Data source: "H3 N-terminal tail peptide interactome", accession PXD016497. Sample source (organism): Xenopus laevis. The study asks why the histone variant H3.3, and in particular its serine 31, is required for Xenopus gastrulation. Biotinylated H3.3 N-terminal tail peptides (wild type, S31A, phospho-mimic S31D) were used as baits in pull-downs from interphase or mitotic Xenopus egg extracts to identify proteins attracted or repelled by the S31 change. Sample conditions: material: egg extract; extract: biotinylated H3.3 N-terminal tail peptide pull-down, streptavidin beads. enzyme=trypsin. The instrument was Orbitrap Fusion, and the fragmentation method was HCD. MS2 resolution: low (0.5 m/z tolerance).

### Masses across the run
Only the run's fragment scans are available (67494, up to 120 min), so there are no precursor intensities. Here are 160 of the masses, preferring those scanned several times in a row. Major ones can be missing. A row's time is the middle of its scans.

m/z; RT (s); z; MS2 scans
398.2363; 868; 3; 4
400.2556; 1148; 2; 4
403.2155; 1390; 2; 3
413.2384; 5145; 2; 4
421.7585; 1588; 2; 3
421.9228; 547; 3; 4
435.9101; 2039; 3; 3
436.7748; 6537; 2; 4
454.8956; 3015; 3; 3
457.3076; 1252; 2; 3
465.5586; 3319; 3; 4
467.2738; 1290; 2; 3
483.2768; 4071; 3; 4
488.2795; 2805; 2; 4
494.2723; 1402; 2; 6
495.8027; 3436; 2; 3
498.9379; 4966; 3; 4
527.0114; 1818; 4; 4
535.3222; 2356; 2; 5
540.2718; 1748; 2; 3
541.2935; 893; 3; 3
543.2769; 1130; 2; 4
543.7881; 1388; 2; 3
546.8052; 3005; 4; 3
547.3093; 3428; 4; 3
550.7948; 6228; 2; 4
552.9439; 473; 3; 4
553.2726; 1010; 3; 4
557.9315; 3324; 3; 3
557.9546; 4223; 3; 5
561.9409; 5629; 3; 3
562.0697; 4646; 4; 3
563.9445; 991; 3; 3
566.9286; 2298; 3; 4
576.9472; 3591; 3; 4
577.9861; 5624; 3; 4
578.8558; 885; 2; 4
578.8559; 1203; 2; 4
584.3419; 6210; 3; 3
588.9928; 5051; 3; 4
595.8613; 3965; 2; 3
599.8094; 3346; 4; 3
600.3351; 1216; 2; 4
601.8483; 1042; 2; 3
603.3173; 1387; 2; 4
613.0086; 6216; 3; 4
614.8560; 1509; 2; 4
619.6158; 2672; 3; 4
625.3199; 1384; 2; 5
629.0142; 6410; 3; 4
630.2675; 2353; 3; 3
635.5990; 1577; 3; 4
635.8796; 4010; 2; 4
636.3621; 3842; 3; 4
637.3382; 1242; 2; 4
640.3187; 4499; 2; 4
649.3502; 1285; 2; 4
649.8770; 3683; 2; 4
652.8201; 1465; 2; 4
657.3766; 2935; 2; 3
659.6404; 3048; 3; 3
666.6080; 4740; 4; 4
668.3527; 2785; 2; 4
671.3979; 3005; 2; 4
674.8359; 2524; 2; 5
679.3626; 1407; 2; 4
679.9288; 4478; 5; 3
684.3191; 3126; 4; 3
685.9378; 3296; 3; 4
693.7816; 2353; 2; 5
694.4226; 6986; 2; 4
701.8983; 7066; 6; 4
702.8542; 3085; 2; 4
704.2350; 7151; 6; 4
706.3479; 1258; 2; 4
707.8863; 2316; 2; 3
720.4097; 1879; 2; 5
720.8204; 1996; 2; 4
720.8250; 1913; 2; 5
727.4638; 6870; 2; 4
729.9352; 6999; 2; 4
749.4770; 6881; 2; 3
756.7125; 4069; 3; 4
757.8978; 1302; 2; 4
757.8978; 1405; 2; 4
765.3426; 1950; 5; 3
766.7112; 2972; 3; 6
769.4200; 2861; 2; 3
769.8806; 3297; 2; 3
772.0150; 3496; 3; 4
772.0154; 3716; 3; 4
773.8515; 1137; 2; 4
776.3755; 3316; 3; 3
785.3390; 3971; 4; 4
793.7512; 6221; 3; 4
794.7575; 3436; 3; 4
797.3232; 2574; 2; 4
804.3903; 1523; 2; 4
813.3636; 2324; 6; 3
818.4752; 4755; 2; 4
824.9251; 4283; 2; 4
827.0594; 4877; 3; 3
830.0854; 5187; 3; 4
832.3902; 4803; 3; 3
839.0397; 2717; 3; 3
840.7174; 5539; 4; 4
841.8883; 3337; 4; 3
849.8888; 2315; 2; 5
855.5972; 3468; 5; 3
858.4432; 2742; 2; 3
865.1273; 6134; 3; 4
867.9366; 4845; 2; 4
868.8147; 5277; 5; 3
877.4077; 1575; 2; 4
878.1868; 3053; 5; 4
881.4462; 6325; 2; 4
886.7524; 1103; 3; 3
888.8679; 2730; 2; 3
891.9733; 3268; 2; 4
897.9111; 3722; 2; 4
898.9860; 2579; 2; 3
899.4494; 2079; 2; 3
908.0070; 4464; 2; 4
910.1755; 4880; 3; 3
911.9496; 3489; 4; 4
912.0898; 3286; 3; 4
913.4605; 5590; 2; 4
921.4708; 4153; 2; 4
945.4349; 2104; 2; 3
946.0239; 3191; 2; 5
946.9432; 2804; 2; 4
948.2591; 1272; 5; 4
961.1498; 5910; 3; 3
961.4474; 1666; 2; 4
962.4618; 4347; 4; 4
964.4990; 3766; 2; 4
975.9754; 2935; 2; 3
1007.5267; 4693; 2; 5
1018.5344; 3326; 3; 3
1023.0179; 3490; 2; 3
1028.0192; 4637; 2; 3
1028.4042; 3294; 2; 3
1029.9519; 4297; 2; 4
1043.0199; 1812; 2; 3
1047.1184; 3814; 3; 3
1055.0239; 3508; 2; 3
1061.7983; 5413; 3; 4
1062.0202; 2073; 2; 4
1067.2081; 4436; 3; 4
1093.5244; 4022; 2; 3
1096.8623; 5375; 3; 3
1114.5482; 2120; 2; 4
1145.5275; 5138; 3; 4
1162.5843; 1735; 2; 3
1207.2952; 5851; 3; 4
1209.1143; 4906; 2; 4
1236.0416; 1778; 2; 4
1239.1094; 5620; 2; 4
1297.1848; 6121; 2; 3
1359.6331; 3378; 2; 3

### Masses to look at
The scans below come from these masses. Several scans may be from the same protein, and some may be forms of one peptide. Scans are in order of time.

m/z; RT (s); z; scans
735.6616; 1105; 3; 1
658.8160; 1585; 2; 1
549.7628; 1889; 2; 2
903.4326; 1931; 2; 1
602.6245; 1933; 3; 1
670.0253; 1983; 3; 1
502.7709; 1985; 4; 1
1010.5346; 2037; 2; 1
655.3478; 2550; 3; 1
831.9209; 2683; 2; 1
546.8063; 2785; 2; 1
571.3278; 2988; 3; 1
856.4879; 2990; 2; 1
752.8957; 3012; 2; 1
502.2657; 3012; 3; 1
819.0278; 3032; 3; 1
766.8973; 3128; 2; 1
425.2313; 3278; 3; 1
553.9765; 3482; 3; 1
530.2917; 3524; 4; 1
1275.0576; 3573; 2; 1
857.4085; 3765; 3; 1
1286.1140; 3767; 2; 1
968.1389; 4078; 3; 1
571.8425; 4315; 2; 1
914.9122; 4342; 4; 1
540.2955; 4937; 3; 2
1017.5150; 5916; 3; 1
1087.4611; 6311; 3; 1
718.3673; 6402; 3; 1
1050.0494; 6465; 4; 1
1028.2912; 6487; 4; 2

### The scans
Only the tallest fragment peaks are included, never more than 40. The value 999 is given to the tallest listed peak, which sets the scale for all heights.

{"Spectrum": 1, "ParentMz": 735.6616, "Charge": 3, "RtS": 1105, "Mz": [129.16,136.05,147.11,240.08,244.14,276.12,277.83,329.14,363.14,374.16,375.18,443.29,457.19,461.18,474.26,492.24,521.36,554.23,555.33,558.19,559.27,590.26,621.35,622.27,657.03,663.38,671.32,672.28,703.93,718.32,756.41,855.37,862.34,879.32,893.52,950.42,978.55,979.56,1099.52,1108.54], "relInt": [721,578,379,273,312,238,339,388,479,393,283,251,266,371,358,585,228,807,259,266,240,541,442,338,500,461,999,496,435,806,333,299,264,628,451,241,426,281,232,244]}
Interpreted peaks: y4 at 457.19, y5 +P at 554.23, y5^2 at 277.83, y8 +GDE at 855.37, b7 at 879.32, b8 +V at 978.55, b7-17 at 862.34, a8 at 950.42, immonium Y at 136.05, y5 isotope at 555.33, b8 isotope at 979.56
Assignment: IREDYDSVEQDGDEPGPQR, strong

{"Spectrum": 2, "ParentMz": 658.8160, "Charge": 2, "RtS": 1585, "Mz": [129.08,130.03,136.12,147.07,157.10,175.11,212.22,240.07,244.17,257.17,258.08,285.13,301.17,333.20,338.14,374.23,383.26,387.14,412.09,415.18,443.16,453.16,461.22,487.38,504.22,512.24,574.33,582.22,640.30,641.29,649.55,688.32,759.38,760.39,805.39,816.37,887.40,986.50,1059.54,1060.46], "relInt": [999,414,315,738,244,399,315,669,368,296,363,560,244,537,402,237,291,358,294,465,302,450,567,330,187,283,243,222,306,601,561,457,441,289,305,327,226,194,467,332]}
Interpreted peaks: y1 +K at 147.07, y2 +W at 333.20, y3 +Q at 461.22, y4 +L at 574.33, y5 +N at 688.32, y6 +A at 759.38, y7 +Q at 887.40, y9 +GD at 1059.54, b2 +EQ at 258.08, y1-18 at 129.08, y3-18 at 443.16, b2-18 at 240.07, b4-18 at 412.09, p-18^2 at 649.55, y9 isotope at 1060.46
Assignment: EQGDQANLQWK, very strong

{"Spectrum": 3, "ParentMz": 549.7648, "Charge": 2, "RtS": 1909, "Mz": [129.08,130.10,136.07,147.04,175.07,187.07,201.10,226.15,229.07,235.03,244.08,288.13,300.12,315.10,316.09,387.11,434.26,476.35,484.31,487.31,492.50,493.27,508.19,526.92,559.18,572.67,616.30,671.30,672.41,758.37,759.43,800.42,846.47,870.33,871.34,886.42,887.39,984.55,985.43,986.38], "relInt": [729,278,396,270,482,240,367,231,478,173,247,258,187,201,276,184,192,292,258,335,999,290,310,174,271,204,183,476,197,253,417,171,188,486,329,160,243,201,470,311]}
Interpreted peaks: y1 +R at 175.07, y4 +GFE at 508.19, y5 +Y at 671.30, y7 +AQ at 870.33, y8 +D at 985.43, b2 +ID at 229.07, b3 +A at 300.12, y8-18^2 at 484.31, a2 at 201.10, immonium Y at 136.07, y5 isotope at 672.41, y7 isotope at 871.34, y8 isotope at 986.38
Assignment: IDAQYGFER, strong

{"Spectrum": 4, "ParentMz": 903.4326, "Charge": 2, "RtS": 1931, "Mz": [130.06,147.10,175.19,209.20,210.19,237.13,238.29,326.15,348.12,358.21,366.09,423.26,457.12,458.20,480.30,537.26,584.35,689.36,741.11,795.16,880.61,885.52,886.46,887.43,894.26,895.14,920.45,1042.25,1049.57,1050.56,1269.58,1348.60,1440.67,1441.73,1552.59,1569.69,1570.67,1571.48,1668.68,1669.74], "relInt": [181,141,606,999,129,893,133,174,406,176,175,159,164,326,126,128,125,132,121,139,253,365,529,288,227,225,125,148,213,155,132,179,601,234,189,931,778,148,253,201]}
Interpreted peaks: y1 +R at 175.19, y4 +VLA at 458.20, y10 at 886.46, y11 +Y at 1049.57, y13 +GY at 1269.58, y16 +GGG at 1440.67, y17 +E at 1569.69, y18 +V at 1668.68, b2 +HV at 237.13, b3 +E at 366.09, b4 +G at 423.26, b5 +G at 480.30, b6 +G at 537.26, b9 +GYY at 920.45, b15 at 1348.60, y17-17 at 1552.59, b3-18 at 348.12, a2 at 209.20, p-18^2 at 894.26, y10 isotope at 887.43, y11 isotope at 1050.56, y16 isotope at 1441.73, y17 isotope at 1570.67, y18 isotope at 1669.74
Assignment: HVEGGGGYYGGAGADVLAR, very strong

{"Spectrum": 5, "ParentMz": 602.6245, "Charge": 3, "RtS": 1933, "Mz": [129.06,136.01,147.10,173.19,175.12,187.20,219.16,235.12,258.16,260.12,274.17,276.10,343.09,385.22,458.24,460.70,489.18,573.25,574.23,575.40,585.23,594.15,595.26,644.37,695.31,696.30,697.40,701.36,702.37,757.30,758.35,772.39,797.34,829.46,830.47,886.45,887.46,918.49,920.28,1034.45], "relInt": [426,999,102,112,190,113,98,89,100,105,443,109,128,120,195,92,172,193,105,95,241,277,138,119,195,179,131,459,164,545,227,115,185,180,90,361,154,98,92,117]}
The same neutral mass as scan 4, in a different charge state and at about the same time. Shared peaks include scan 4's b9, y1, y4 and y10.
Interpreted peaks: y1 +R at 175.12, y4 +VLA at 458.24, y5 +D at 573.25, y6 +A at 644.37, y7 +G at 701.36, y8 +A at 772.39, y9 +G at 829.46, y10 +G at 886.45, b7 at 594.15, b8 +Y at 757.30, b9 +Y at 920.28, b9^2 at 460.70, b10^2 +G at 489.18, b11 +G at 1034.45, b2-18 at 219.16, immonium Y at 136.01, b7 isotope at 595.26, y7 isotope at 702.37, b8 isotope at 758.35, y9 isotope at 830.47, y10 isotope at 887.46
Assignment: HVEGGGGYYGGAGADVLAR, very strong

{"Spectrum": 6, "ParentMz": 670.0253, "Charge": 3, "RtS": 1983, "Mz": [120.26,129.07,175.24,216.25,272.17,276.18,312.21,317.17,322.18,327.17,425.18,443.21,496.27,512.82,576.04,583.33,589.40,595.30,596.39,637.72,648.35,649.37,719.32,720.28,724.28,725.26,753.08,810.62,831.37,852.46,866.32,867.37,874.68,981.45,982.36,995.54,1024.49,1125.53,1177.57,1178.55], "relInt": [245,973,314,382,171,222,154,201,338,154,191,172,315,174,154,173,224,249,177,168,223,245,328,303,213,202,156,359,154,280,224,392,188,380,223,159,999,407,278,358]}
Interpreted peaks: y1 +R at 175.24, y2 +H at 312.21, y3 +I at 425.18, y4 +A at 496.27, y5 +V at 595.30, y6 +E at 724.28, y7 +Q at 852.46, y8 +E at 981.45, y10 +PV at 1177.57, y10^2 at 589.40, y14^2 at 753.08, y15^2 +D at 810.62, y16^2 +K at 874.68, y16^3 at 583.33, b8 at 831.37, y8 isotope at 982.36
Assignment: (ac)-AFKDAGKAPVEQEVAIHR, very strong

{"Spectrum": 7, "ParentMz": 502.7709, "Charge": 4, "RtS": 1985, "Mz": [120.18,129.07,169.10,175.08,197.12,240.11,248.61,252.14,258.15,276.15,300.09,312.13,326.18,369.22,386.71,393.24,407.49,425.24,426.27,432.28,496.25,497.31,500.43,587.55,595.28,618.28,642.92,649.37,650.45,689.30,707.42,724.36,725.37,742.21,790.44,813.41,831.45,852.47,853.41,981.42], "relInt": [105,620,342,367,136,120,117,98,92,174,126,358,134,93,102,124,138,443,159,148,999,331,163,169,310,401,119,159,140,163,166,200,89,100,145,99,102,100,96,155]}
The same neutral mass as scan 6, at another charge and at about the same time. Shared peaks include that scan's y1, y2, y3, y4, y5, y6, y7 and y8.
Interpreted peaks: y1 +R at 175.08, y2 +H at 312.13, y3 +I at 425.24, y4 +A at 496.25, y4^2 at 248.61, y5 +V at 595.28, y6 +E at 724.36, y7 +Q at 852.47, y8 +E at 981.42, y10^3 +PV at 393.24, y12^2 +KA at 689.30, b8 at 831.45, b12^2 at 642.92, b13^2 +E at 707.42, b8-18 at 813.41, immonium F at 120.18, y3 isotope at 426.27, y4 isotope at 497.31, y6 isotope at 725.37
Assignment: (ac)-AFKDAGKAPVEQEVAIHR, very strong

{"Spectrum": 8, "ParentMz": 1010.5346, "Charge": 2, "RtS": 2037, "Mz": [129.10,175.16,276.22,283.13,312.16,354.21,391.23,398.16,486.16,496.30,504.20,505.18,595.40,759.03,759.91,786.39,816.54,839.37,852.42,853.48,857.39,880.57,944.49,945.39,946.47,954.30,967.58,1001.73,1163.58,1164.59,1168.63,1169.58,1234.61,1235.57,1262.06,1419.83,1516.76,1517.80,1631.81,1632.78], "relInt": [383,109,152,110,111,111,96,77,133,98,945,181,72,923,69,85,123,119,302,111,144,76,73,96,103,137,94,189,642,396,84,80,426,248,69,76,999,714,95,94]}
Interpreted peaks: y1 +R at 175.16, y2 +H at 312.16, y4 +AI at 496.30, y5 +V at 595.40, y7 +QE at 852.42, y8 +D at 967.58, y10 +PV at 1163.58, y11 +A at 1234.61, y13 +GK at 1419.83, y14 +P at 1516.76, y14^2 at 759.03, y15 +D at 1631.81, y15^2 at 816.54, y16^2 +K at 880.57, b4 at 504.20, b7 +PGK at 786.39, b8 +A at 857.39, b11 +PVD at 1168.63, b4-18 at 486.16, b8-18 at 839.37, y17^2 or b9 at 954.30, p-18^2 at 1001.73, b4 isotope at 505.18, y7 isotope at 853.48, y10 isotope at 1164.59, y11 isotope at 1235.57, y14 isotope at 1517.80, y15 isotope at 1632.78
Assignment: (ac)-AFKDPGKAPVDQEVAIHR, very strong

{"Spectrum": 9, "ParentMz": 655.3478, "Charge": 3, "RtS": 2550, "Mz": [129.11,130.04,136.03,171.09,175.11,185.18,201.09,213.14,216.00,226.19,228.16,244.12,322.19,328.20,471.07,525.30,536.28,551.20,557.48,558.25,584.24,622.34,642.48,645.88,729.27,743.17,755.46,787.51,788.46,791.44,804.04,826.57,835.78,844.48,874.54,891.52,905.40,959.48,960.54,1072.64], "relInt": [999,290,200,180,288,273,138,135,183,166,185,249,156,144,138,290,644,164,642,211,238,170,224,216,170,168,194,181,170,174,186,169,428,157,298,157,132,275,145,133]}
Interpreted peaks: y1 +R at 175.11, y6 at 729.27, y7 +D at 844.48, y8 +D at 959.48, y9 +L at 1072.64, y15^2 at 874.54, b2 +NT at 216.00, b8 at 891.52, y14^3 or b10-18^2 at 551.20, y8 isotope at 960.54
Assignment: NTPHVNEVLDDEALLKR as its M+1 isotope, strong

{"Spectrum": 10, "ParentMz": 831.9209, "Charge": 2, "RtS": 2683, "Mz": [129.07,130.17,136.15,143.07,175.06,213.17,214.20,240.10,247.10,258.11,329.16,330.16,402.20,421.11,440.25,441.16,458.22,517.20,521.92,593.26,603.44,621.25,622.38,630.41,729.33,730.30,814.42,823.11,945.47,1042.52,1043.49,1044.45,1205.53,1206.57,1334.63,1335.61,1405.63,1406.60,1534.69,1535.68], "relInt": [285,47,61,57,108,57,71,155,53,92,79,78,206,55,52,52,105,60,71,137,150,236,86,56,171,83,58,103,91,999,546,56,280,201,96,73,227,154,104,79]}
Interpreted peaks: y1 +R at 175.06, y3 +QV at 402.20, y4 +D at 517.20, y5 +L at 630.41, y6 +V at 729.33, y8 +TD at 945.47, y9 +P at 1042.52, y9^2 at 521.92, y10 +Y at 1205.53, y10^2 at 603.44, y11 +E at 1334.63, y12 +A at 1405.63, y13 +E at 1534.69, b2 +KE at 258.11, b3 +A at 329.16, b4 +E at 458.22, b5 +Y at 621.25, b2-18 at 240.10, b4-18 at 440.25, a5 at 593.26, p-18^2 at 823.11, immonium Y at 136.15, b5 isotope at 622.38, y6 isotope at 730.30, y9 isotope at 1043.49, y10 isotope at 1206.57, y11 isotope at 1335.61, y12 isotope at 1406.60, y13 isotope at 1535.68
Assignment: KEAEYPTDVLDQVR, very strong

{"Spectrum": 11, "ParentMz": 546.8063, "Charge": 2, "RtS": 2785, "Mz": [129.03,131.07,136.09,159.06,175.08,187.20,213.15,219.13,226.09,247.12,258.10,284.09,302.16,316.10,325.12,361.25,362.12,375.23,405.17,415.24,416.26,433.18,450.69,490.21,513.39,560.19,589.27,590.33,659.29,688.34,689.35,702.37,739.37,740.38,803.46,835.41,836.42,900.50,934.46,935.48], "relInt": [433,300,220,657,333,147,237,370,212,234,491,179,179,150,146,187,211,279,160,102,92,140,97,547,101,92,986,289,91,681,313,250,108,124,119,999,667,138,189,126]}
Interpreted peaks: y1 +R at 175.08, y3 +TV at 375.23, y4 +D at 490.21, y5 +V at 589.27, y6 +V at 688.34, y7 +F at 835.41, y8 +V at 934.46, b2 +SA at 159.06, b3 +V at 258.10, b4 +F at 405.17, b9-18 at 900.50, a2 at 131.07, y5 isotope at 590.33, y6 isotope at 689.35, y7 isotope at 836.42, y8 isotope at 935.48
Assignment: SAVFVVDTVR, very strong

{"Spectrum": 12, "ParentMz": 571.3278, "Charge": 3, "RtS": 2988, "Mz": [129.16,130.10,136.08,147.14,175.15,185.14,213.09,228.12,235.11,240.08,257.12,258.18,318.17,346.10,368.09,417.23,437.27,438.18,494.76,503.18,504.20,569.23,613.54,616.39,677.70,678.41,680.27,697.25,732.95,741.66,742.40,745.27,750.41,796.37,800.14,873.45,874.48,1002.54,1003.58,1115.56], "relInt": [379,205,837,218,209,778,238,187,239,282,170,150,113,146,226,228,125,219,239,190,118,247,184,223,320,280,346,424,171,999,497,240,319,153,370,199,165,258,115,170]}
Interpreted peaks: y1 +R at 175.15, y4 +NTL at 503.18, y5 +L at 616.39, y6 +E at 745.27, y7 +K at 873.45, y7^2 at 437.27, y8 +E at 1002.54, y9 +L at 1115.56, y12^2 +QQQ at 750.41, y13^2 +V at 800.14, b2 +LV at 213.09, b4^2 +QQ at 235.11, y10-18^2 at 613.54, a2 at 185.14, y8 isotope at 1003.58
Assignment: LVQQQLEKELNTLR, very strong

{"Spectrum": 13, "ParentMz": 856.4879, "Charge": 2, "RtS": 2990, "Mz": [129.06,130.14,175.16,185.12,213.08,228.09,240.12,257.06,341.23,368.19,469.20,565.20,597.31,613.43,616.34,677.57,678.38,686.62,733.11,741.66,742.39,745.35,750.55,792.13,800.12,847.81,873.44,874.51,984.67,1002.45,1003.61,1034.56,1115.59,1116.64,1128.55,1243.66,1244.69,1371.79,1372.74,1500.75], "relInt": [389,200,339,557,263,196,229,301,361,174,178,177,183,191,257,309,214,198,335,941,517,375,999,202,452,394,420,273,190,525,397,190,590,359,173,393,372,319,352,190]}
Same neutral mass as scan 12, at another charge and at about the same time. Shared peaks include scan 12's y1, y5, y6, y7, y8, y9, y12^2 and y13^2.
Interpreted peaks: y1 +R at 175.16, y5 at 616.34, y6 +E at 745.35, y7 +K at 873.44, y8 +E at 1002.45, y9 +L at 1115.59, y10 +Q at 1243.66, y11 +Q at 1371.79, y11^2 at 686.62, y12^2 +Q at 750.55, y13^2 +V at 800.12, b2 +LV at 213.08, b3 +Q at 341.23, b4 +Q at 469.20, b5 +Q at 597.31, y10-18^2 at 613.43, a2 at 185.12, p-18^2 at 847.81, y7 isotope at 874.51, y8 isotope at 1003.61, y9 isotope at 1116.64, y10 isotope at 1244.69
Assignment: LVQQQLEKELNTLR, very strong

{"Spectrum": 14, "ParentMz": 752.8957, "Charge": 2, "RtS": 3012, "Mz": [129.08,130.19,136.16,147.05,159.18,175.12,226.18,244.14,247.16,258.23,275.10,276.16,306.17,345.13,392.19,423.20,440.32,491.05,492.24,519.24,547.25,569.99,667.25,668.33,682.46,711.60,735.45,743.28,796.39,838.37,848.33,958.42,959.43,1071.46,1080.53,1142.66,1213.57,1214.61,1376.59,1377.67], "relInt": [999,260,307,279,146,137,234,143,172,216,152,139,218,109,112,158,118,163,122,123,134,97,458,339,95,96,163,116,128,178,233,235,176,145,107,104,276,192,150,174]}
Interpreted peaks: y1 +K at 147.05, y3 +FE at 423.20, y5 +PF at 667.25, y7 +YQ at 958.42, y8 +L at 1071.46, y9 +A at 1142.66, y10 +A at 1213.57, y11 +Y at 1376.59, b5 at 547.25, b7 +YQ at 838.37, y1-18 at 129.08, b2-17 at 275.10, b3-18 at 345.13, a5 at 519.24, immonium Y at 136.16, y7 isotope at 959.43, y10 isotope at 1214.61
Assignment: KYAALYQPFFEK, very strong

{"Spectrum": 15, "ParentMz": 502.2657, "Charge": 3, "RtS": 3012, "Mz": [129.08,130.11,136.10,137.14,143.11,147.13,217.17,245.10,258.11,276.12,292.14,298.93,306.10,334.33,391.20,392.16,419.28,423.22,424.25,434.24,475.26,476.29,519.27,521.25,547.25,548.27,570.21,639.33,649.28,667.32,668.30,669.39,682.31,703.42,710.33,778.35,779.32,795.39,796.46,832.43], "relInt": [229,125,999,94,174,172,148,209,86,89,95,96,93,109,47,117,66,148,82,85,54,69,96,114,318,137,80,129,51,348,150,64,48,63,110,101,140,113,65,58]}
The same neutral mass as scan 14, in a different charge state and at about the same time. Recurring here: that scan's b5, y1, y3 and y5.
Interpreted peaks: y1 +K at 147.13, y2 +E at 276.12, y3 +F at 423.22, y4 +F at 570.21, y5 +P at 667.32, y5^2 at 334.33, y6 +Q at 795.39, b2 +KY at 292.14, b4 +AA at 434.24, b5 +L at 547.25, b6 +Y at 710.33, y1-18 at 129.08, y2-18 at 258.11, y5-18 at 649.28, y6-17 at 778.35, a5 at 519.27, immonium Y at 136.10, b5 isotope at 548.27, y5 isotope at 668.30, y6 isotope at 796.46
Assignment: KYAALYQPFFEK, very strong

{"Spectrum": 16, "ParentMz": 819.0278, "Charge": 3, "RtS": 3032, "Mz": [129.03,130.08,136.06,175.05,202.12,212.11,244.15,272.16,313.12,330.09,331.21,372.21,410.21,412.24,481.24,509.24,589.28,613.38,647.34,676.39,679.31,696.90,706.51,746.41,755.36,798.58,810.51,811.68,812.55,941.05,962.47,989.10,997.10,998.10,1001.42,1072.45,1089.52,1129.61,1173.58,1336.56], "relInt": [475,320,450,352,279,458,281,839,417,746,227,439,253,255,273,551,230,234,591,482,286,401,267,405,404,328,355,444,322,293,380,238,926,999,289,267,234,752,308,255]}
Interpreted peaks: y1 +R at 175.05, y8 at 1001.42, y9 +A at 1072.45, y10 +T at 1173.58, y11 +Y at 1336.56, y17^2 at 997.10, b2 +SN at 202.12, b3 +Q at 330.09, b3-17 at 313.12, immonium Y at 136.06
Assignment: SNQMPNLSNMYTAEHTAMQER as its M+2 isotope, strong

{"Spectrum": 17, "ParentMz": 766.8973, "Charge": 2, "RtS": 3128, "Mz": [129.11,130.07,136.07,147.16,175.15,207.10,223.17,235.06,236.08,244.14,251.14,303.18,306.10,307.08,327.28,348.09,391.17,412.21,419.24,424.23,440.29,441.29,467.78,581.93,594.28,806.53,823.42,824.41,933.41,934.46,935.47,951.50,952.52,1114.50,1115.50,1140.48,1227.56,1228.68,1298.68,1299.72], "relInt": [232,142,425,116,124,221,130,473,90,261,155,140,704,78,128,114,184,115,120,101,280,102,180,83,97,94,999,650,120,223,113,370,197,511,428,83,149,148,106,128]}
Interpreted peaks: y1 +R at 175.15, y2 +K at 303.18, y6 at 823.42, y6^2 at 412.21, y7 +Q at 951.50, y8 +Y at 1114.50, y9 +L at 1227.56, y10 +A at 1298.68, b2 +YA at 235.06, b3 +A at 306.10, b4 +L at 419.24, y7-18 at 933.41, y7-17 at 934.46, a2 at 207.10, a4 at 391.17, y6 isotope at 824.41, y7-17 isotope at 935.47, y7 isotope at 952.52, y8 isotope at 1115.50
Assignment: YAALYQPFFEKR, very strong

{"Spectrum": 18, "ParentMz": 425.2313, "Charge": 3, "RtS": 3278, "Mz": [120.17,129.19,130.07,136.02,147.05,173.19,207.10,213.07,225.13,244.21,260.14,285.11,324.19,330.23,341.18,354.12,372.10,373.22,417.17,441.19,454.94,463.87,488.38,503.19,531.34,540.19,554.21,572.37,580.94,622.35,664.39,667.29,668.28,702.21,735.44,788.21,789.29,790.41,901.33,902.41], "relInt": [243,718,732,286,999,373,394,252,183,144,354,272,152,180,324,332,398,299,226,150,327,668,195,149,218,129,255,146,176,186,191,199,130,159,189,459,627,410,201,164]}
Interpreted peaks: y1 +K at 147.05, y2 +I at 260.14, y3 +L at 373.22, y4 +D at 488.38, y6 +VD at 702.21, y7 +S at 789.29, y8^2 +H at 463.87, y10^2 +SF at 580.94, b8 at 901.33, y1-17 at 130.07, b5-18 at 554.21, a2 at 173.19, immonium F at 120.17, y7 isotope at 790.41
Assignment: LSFHSVDDLIK, very strong

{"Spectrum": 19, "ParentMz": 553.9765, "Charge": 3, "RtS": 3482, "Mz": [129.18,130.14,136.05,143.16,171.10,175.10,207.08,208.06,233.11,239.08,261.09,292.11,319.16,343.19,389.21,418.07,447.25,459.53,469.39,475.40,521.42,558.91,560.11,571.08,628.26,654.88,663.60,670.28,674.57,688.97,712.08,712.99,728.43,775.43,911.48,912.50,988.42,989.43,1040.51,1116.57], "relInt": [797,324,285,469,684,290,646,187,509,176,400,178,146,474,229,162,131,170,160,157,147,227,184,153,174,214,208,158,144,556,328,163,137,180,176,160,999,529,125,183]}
Interpreted peaks: y3 +ATK at 319.16, y4 +V at 418.07, y6 +FY at 728.43, y8 +PY at 988.42, y9 +K at 1116.57, y9^2 at 558.91, y11^2 +PY at 688.97, b2 +VA at 171.10, y1-18 at 129.18, a2 at 143.16, immonium Y at 136.05, y8 isotope at 989.43
Assignment: VALPYKPYFYVATK, very strong

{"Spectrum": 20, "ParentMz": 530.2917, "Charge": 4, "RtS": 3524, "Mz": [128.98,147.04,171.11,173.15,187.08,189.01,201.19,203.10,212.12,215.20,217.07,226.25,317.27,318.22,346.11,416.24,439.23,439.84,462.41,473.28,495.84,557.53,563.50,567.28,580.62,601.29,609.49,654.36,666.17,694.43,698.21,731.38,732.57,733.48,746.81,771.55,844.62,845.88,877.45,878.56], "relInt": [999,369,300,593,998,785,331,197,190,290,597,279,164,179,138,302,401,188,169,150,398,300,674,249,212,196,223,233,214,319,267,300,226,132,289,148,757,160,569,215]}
Interpreted peaks: y1 +K at 147.04, y3 +GL at 317.27, y4 +V at 416.24, y6 +HL at 666.17, y8 +PN at 877.45, y9^2 +L at 495.84, y15^2 at 844.62, y15^3 at 563.50, b2 +SE at 217.07, b3 +T at 318.22, y1-18 at 128.98, a2 at 189.01, y8 isotope at 878.56
Assignment: SETIPKEDLDLPNHLVGLK, very strong

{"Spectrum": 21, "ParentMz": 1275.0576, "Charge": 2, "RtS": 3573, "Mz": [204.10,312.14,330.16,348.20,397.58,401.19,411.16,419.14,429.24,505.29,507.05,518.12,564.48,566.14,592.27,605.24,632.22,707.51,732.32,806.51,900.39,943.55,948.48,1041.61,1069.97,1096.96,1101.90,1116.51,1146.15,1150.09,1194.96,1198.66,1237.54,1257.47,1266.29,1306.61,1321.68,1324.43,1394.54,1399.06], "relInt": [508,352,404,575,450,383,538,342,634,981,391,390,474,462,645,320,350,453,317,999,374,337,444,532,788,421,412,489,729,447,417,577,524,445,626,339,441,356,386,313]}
Interpreted peaks: y2 +GK at 204.10, y5 +SVD at 505.29, y6 +S at 592.27, y9 +LQD at 948.48, y12 +SSD at 1237.54, y13 +S at 1324.43, b3 +EMS at 348.20, b7 at 732.32, b3-18 at 330.16, b4-18 at 429.24
Assignment: EMSVLGDSGYNASSSDLQDSSVDGK as its M+1 isotope, strong

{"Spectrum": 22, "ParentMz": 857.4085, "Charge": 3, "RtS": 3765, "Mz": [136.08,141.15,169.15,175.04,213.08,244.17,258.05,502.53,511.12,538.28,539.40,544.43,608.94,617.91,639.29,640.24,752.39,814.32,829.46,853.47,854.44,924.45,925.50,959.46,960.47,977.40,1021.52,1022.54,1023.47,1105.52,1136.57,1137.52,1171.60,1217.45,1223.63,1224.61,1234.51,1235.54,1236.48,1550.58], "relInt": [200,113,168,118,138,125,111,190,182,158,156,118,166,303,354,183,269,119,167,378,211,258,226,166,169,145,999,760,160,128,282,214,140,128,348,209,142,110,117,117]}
Interpreted peaks: y1 +R at 175.04, y4 +YVT at 538.28, y5 +T at 639.29, y6 +L at 752.39, y7 +T at 853.47, y8 +A at 924.45, y9 +P at 1021.52, y10 +D at 1136.57, y11 +S at 1223.63, b7 at 814.32, b8 +Y at 977.40, b9 +Q at 1105.52, b10 +E at 1234.51, b10^2 at 617.91, y2-18 at 258.05, b8-18 at 959.46, b10-17 at 1217.45, immonium Y at 136.08, y5 isotope at 640.24, y7 isotope at 854.44, y9 isotope at 1022.54, y10 isotope at 1137.52, y11 isotope at 1224.61, b10 isotope at 1235.54
Assignment: EGFTNHQYQELSDPATLTYVTR, very strong

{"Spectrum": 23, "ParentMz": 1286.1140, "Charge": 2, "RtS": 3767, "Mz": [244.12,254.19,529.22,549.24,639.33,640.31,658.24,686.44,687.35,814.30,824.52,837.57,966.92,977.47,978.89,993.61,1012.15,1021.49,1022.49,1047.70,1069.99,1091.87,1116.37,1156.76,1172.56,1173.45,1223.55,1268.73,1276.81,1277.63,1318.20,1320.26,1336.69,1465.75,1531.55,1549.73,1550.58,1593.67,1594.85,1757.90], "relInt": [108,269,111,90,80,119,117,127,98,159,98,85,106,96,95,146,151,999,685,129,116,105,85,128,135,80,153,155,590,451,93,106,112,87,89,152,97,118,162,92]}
Interpreted peaks: y5 at 639.33, y9 at 1021.49, y11 +SD at 1223.55, y12 +L at 1336.69, y13 +E at 1465.75, y14 +Q at 1593.67, b5 at 549.24, b6 +H at 686.44, b7 +Q at 814.30, b8 +Y at 977.47, b13 at 1549.73, b13-18 at 1531.55, a6 at 658.24, p-18^2 at 1276.81, y9 isotope at 1022.49, b13 isotope at 1550.58
Assignment: EGFTNHQYQELSDPATLTYVTR as its M+1 isotope, strong

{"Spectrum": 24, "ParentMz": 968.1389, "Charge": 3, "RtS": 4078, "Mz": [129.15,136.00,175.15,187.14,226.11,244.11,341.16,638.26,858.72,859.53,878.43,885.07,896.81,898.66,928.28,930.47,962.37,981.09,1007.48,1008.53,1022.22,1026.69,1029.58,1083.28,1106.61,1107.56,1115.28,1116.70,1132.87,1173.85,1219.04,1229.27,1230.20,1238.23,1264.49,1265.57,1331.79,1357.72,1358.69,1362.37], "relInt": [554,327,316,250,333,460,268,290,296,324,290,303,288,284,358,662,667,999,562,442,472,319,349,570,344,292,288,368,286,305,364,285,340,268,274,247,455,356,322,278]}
Interpreted peaks: y1 +R at 175.15, y8 at 878.43, y9 +E at 1007.48, y10 +V at 1106.61, y13 +GGH at 1357.72, y19^2 at 1026.69, y20^2 +L at 1083.28, y21^2 +V at 1132.87, y24^3 +DGH at 858.72, y25^3 +N at 896.81, y26^3 +T at 930.47, b6 at 638.26, b17^2 at 898.66, b12-18 at 1264.49, a2 at 187.14, immonium Y at 136.00, y9 isotope at 1008.53, y10 isotope at 1107.56, b12-18 isotope at 1265.57, y13 isotope at 1358.69
Assignment: LTNDGHVLDSETYVGGHVEALESGVFR as its M+1 isotope, strong

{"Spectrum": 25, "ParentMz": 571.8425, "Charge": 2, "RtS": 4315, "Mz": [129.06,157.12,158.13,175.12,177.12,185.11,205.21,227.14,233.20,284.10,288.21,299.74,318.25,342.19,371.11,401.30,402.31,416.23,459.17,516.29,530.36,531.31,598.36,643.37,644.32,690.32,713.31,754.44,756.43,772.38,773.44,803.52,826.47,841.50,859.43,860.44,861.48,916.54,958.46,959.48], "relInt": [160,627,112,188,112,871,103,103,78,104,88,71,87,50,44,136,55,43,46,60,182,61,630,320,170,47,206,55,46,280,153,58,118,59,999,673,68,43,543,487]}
Interpreted peaks: y1 +R at 175.12, y2 +L at 288.21, y3 +L at 401.30, y4 +E at 530.36, y5 +L at 643.37, y6 +E at 772.38, y7 +S at 859.43, y8 +V at 958.46, b2 +AL at 185.11, b3 +V at 284.10, b4 +S at 371.11, y6-18 at 754.44, y7-18 at 841.50, a2 at 157.12, y4 isotope at 531.31, y5 isotope at 644.32, y6 isotope at 773.44, y7 isotope at 860.44
Assignment: ALVSELELLR, very strong

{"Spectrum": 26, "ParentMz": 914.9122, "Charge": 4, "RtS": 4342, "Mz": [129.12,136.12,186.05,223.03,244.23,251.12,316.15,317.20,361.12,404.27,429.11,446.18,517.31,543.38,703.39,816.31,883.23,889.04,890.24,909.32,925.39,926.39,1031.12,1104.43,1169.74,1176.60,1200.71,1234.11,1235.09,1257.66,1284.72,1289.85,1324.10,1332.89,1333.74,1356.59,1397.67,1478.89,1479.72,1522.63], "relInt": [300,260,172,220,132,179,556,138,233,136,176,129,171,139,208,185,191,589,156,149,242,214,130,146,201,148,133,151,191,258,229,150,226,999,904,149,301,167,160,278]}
Interpreted peaks: y3 +KEK at 404.27, y4 +L at 517.31, y6 +AD at 703.39, y7 +I at 816.31, y18^2 at 1104.43, y22^2 at 1332.89, y22^3 at 889.04, y24^2 +YE at 1478.89, y25^2 +S at 1522.63, b3 +SDI at 316.15, b4 +I at 429.11, b5 +N at 543.38, y1-18 at 129.12, y17-18^2 at 1031.12, b2-17 at 186.05, immonium Y at 136.12
Assignment: SDIINASYEPTEEECEWKVDEEEDIADLKEK, strong

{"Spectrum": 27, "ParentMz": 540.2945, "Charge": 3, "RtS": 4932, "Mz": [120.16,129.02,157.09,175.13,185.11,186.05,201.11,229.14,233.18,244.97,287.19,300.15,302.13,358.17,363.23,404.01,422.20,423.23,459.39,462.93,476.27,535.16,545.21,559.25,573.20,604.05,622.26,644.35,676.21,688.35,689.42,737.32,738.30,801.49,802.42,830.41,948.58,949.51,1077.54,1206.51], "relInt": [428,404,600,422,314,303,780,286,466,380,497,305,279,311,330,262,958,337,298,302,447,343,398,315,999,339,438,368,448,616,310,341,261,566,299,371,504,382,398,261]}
Interpreted peaks: y5 at 559.25, y6 +E at 688.35, y7 +I at 801.49, y8 +F at 948.58, y9 +E at 1077.54, y10 +E at 1206.51, y10^2 at 604.05, b2 +IA at 185.11, b3 +D at 300.15, b11^2 at 644.35, b13^2 +GK at 737.32, y1-18 at 129.02, a2 at 157.09, immonium F at 120.16, y6 isotope at 689.42, y7 isotope at 802.42, y8 isotope at 949.51
Assignment: IADLEEFIENIGKK, very strong

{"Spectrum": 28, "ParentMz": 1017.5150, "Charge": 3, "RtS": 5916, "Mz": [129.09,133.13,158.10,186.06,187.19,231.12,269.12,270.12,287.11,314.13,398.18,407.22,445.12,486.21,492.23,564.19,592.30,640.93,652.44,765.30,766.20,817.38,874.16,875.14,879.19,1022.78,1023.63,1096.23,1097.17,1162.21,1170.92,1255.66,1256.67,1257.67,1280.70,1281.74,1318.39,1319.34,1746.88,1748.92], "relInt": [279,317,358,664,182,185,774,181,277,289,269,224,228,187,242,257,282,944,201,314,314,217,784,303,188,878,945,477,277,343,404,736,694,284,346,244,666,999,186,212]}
Interpreted peaks: y3 +FIK at 407.22, y7 at 817.38, y11 at 1255.66, y16 at 1746.88, y16^2 at 874.16, y19^2 +PSL at 1022.78, y20^2 +F at 1096.23, y24^2 at 1318.39, y24^3 at 879.19, b2 +NA at 186.06, b3 +T at 287.11, y1-18 at 129.09, b4-18 at 398.18, a2 at 158.10, b3-18 or y4^2 at 269.12, y11 isotope at 1256.67
Assignment: NATEPSEMFPSLPGSHLPLNNPALEFIK, strong

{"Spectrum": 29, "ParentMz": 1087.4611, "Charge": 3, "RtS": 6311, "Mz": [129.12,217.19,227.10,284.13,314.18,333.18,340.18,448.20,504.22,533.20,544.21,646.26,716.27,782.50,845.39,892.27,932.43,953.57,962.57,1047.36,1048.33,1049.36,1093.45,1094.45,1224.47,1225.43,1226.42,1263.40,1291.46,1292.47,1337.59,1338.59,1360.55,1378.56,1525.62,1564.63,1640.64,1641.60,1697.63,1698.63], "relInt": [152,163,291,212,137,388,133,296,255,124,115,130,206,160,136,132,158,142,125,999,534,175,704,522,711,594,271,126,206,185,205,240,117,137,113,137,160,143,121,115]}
Interpreted peaks: y2 +WK at 333.18, y3 +D at 448.20, y11 at 1224.47, y12 +I at 1337.59, y14^2 +PE at 782.50, b4 at 504.22, b6 +PD at 716.27, b7 +E at 845.39, b8 +S at 932.43, b9 +D at 1047.36, b11 +PF at 1291.46, b11^2 at 646.26, b12 +S at 1378.56, b13 +F at 1525.62, b14 +D at 1640.64, b15 +G at 1697.63, b17^2 +PE at 962.57, y1-18 at 129.12, y4-17 at 544.21, b12-18 at 1360.55, b17-18^2 at 953.57, b9 isotope at 1048.33, y11 isotope at 1225.43, b11 isotope at 1292.47, b14 isotope at 1641.60, b15 isotope at 1698.63
Assignment: MRSEPDESDPFSFDGPEIM(ox)GCT(-h2o)GCLIDWK, moderate

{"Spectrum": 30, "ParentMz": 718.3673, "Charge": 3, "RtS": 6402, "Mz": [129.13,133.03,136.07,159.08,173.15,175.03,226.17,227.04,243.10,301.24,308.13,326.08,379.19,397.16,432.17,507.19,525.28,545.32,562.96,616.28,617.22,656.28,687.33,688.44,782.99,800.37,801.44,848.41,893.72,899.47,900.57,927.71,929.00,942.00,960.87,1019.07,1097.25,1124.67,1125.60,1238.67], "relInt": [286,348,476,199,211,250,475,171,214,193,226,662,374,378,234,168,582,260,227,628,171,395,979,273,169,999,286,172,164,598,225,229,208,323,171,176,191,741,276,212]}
Interpreted peaks: y1 +R at 175.03, y3 +QE at 432.17, y4 +L at 545.32, y5 +A at 616.28, y6 +A at 687.33, y7 +L at 800.37, y8 +V at 899.47, y10 +PQ at 1124.67, y10^2 at 562.96, y11 +N at 1238.67, b3 +(pyro)-QLT at 326.08, b4 +A at 397.16, b5 +Q at 525.28, b6 +M at 656.28, b3-18 at 308.13, b4-18 at 379.19, b5-18 at 507.19, y5 isotope at 617.22, y6 isotope at 688.44, y7 isotope at 801.44, y8 isotope at 900.57, y10 isotope at 1125.60
Assignment: (pyro)-QLTAQMMQNPQVLAALQER, very strong

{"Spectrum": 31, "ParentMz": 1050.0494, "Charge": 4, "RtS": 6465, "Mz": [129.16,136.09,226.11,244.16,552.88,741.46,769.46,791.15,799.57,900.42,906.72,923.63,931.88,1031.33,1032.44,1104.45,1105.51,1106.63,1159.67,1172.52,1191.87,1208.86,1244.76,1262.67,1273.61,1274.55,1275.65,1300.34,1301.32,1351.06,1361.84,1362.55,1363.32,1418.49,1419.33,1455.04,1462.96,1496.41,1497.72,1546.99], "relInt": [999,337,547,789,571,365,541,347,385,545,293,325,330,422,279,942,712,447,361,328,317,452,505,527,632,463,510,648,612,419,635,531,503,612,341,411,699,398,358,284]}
Interpreted peaks: y2 +PK at 244.16, y8 at 906.72, y10 +PT at 1104.45, y10^2 at 552.88, y12 +GT at 1262.67, y21^2 at 1172.52, y24^2 +LAA at 1300.34, b7 at 769.46, b8 +M at 900.42, b10 +MQ at 1159.67, b11 +N at 1273.61, b14^2 +PQV at 799.57, b25^2 at 1418.49, b27^2 +VG at 1496.41, b28^2 +T at 1546.99, b37^3 at 1351.06, y1-18 at 129.16, y2-18 at 226.11, b24^2 or y13 at 1361.84, immonium Y at 136.09, y10 isotope at 1105.51, b11 isotope at 1274.55
Assignment: ARQLTAQMMQNPQVLAALQERLDDLVGTPTGYIESLPK as its M+1 isotope, weak; else ARQLTAQMMQN(deam)PQVLAALQERLDDLVGTPTGYIESLPK, very weak; else ARQLTAQMMQNPQ(deam)VLAALQERLDDLVGTPTGYIESLPK, very weak

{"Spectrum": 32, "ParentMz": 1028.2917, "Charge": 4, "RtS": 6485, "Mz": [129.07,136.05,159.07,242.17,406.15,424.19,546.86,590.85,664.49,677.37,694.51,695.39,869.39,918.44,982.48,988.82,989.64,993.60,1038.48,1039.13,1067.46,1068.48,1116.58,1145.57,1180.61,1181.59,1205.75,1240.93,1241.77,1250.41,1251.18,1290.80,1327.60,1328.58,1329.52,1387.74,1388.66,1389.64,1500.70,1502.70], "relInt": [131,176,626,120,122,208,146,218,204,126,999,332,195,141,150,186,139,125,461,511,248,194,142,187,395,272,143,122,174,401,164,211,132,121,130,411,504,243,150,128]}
Interpreted peaks: y9 at 993.60, y12 +PSI at 1290.80, y13 +P at 1387.74, y13^2 at 694.51, y14 +D at 1502.70, y27^2 at 1500.70, y28^3 +I at 1038.48, b2 +LQ at 242.17, b20^2 at 1145.57, y1-18 at 129.07, b4-17 at 424.19, b11-18 at 1205.75, immonium Y at 136.05
Assignment: LQAQVVQETIIPKEPPPEYEFVADPPSISAFDLDVVK as its M+1 isotope, weak

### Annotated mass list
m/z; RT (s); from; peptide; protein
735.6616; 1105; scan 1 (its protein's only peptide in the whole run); IREDYDSVEQDGDEPGPQR; rbm8a-b (rests on one peptide)
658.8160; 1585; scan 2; EQGDQANLQWK; cenpe.L
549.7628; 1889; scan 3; IDAQYGFER; pole.L
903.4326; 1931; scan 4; HVEGGGGYYGGAGADVLAR; BAG domain-containing protein (A0A974DDW3)
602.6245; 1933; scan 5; HVEGGGGYYGGAGADVLAR; BAG domain-containing protein (A0A974DDW3)
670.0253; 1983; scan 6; (ac)-AFKDAGKAPVEQEVAIHR; a variant or close relative of rps20
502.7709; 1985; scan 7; (ac)-AFKDAGKAPVEQEVAIHR; a variant or close relative of rps20
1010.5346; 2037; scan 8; (ac)-AFKDPGKAPVDQEVAIHR; rps20
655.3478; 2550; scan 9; NTPHVNEVLDDEALLKR as its M+1 isotope; cenpe.L
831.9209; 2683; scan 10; KEAEYPTDVLDQVR; sf3a1.L
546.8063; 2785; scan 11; SAVFVVDTVR; pole.L
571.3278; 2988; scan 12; LVQQQLEKELNTLR; Signal recognition particle receptor subunit beta (A0A974CX81)
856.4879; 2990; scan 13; LVQQQLEKELNTLR; Signal recognition particle receptor subunit beta (A0A974CX81)
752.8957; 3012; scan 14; KYAALYQPFFEK; nap1l1-b
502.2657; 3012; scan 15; KYAALYQPFFEK; nap1l1-b
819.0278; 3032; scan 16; SNQMPNLSNMYTAEHTAMQER as its M+2 isotope; pole.L
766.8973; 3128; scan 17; YAALYQPFFEKR; nap1l1-b
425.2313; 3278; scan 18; LSFHSVDDLIK; pole.L
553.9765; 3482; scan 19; VALPYKPYFYVATK; pole.L
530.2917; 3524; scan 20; SETIPKEDLDLPNHLVGLK; pole.L
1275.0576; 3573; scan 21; EMSVLGDSGYNASSSDLQDSSVDGK as its M+1 isotope; cenpe.L
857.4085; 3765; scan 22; EGFTNHQYQELSDPATLTYVTR; pole.L
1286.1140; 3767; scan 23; EGFTNHQYQELSDPATLTYVTR as its M+1 isotope; pole.L
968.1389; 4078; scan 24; LTNDGHVLDSETYVGGHVEALESGVFR as its M+1 isotope; pole.L
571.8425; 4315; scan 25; ALVSELELLR; cenpe.L
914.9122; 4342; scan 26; SDIINASYEPTEEECEWKVDEEEDIADLKEK; a variant or close relative of nap1l1-b
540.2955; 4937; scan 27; IADLEEFIENIGKK; cenpe.L
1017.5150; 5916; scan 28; NATEPSEMFPSLPGSHLPLNNPALEFIK; pole.L
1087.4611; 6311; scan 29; MRSEPDESDPFSFDGPEIM(ox)GCT(-h2o)GCLIDWK (uncertain); nap1l1-b (or a close relative), if the peptide is right
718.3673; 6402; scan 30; (pyro)-QLTAQMMQNPQVLAALQER; nap1l1-b (or a close relative)
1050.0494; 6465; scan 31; ARQLTAQMMQNPQVLAALQERLDDLVGTPTGYIESLPK as its M+1 isotope (uncertain); nap1l1-b (or a close relative), if the peptide is right
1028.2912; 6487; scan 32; LQAQVVQETIIPKEPPPEYEFVADPPSISAFDLDVVK as its M+1 isotope (uncertain); sf3a1.L, if the peptide is right

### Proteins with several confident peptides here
- Scans 2, 9, 21, 25 and 27: 5 peptides of Centromere-associated protein E (cenpe.L, A0A1L8HV01). These scans cover residues 20-30, 332-348, 621-645, 665-678 and 1337-1346 of its 3316 residues.
- Scans 3, 11, 16, 18, 19, 20, 22, 23, 24 and 28: 9 peptides of DNA polymerase epsilon catalytic subunit (pole.L, A0A1L8HZP3). These scans cover residues 42-50, 94-107, 129-147, 153-163, 525-551, 901-922, 1509-1539 and 2078-2105 of its 2285 residues.
- Scans 6, 7 and 8: 2 peptides of Small ribosomal subunit protein uS10 (rps20, P23403) or of its close relatives.
- Scans 14, 15, 17, 26 and 30: 4 peptides of Nucleosome assembly protein 1-like 1-B (nap1l1-b, Q7ZY81) or of its close relatives. Scans 29 and 31 may belong here too.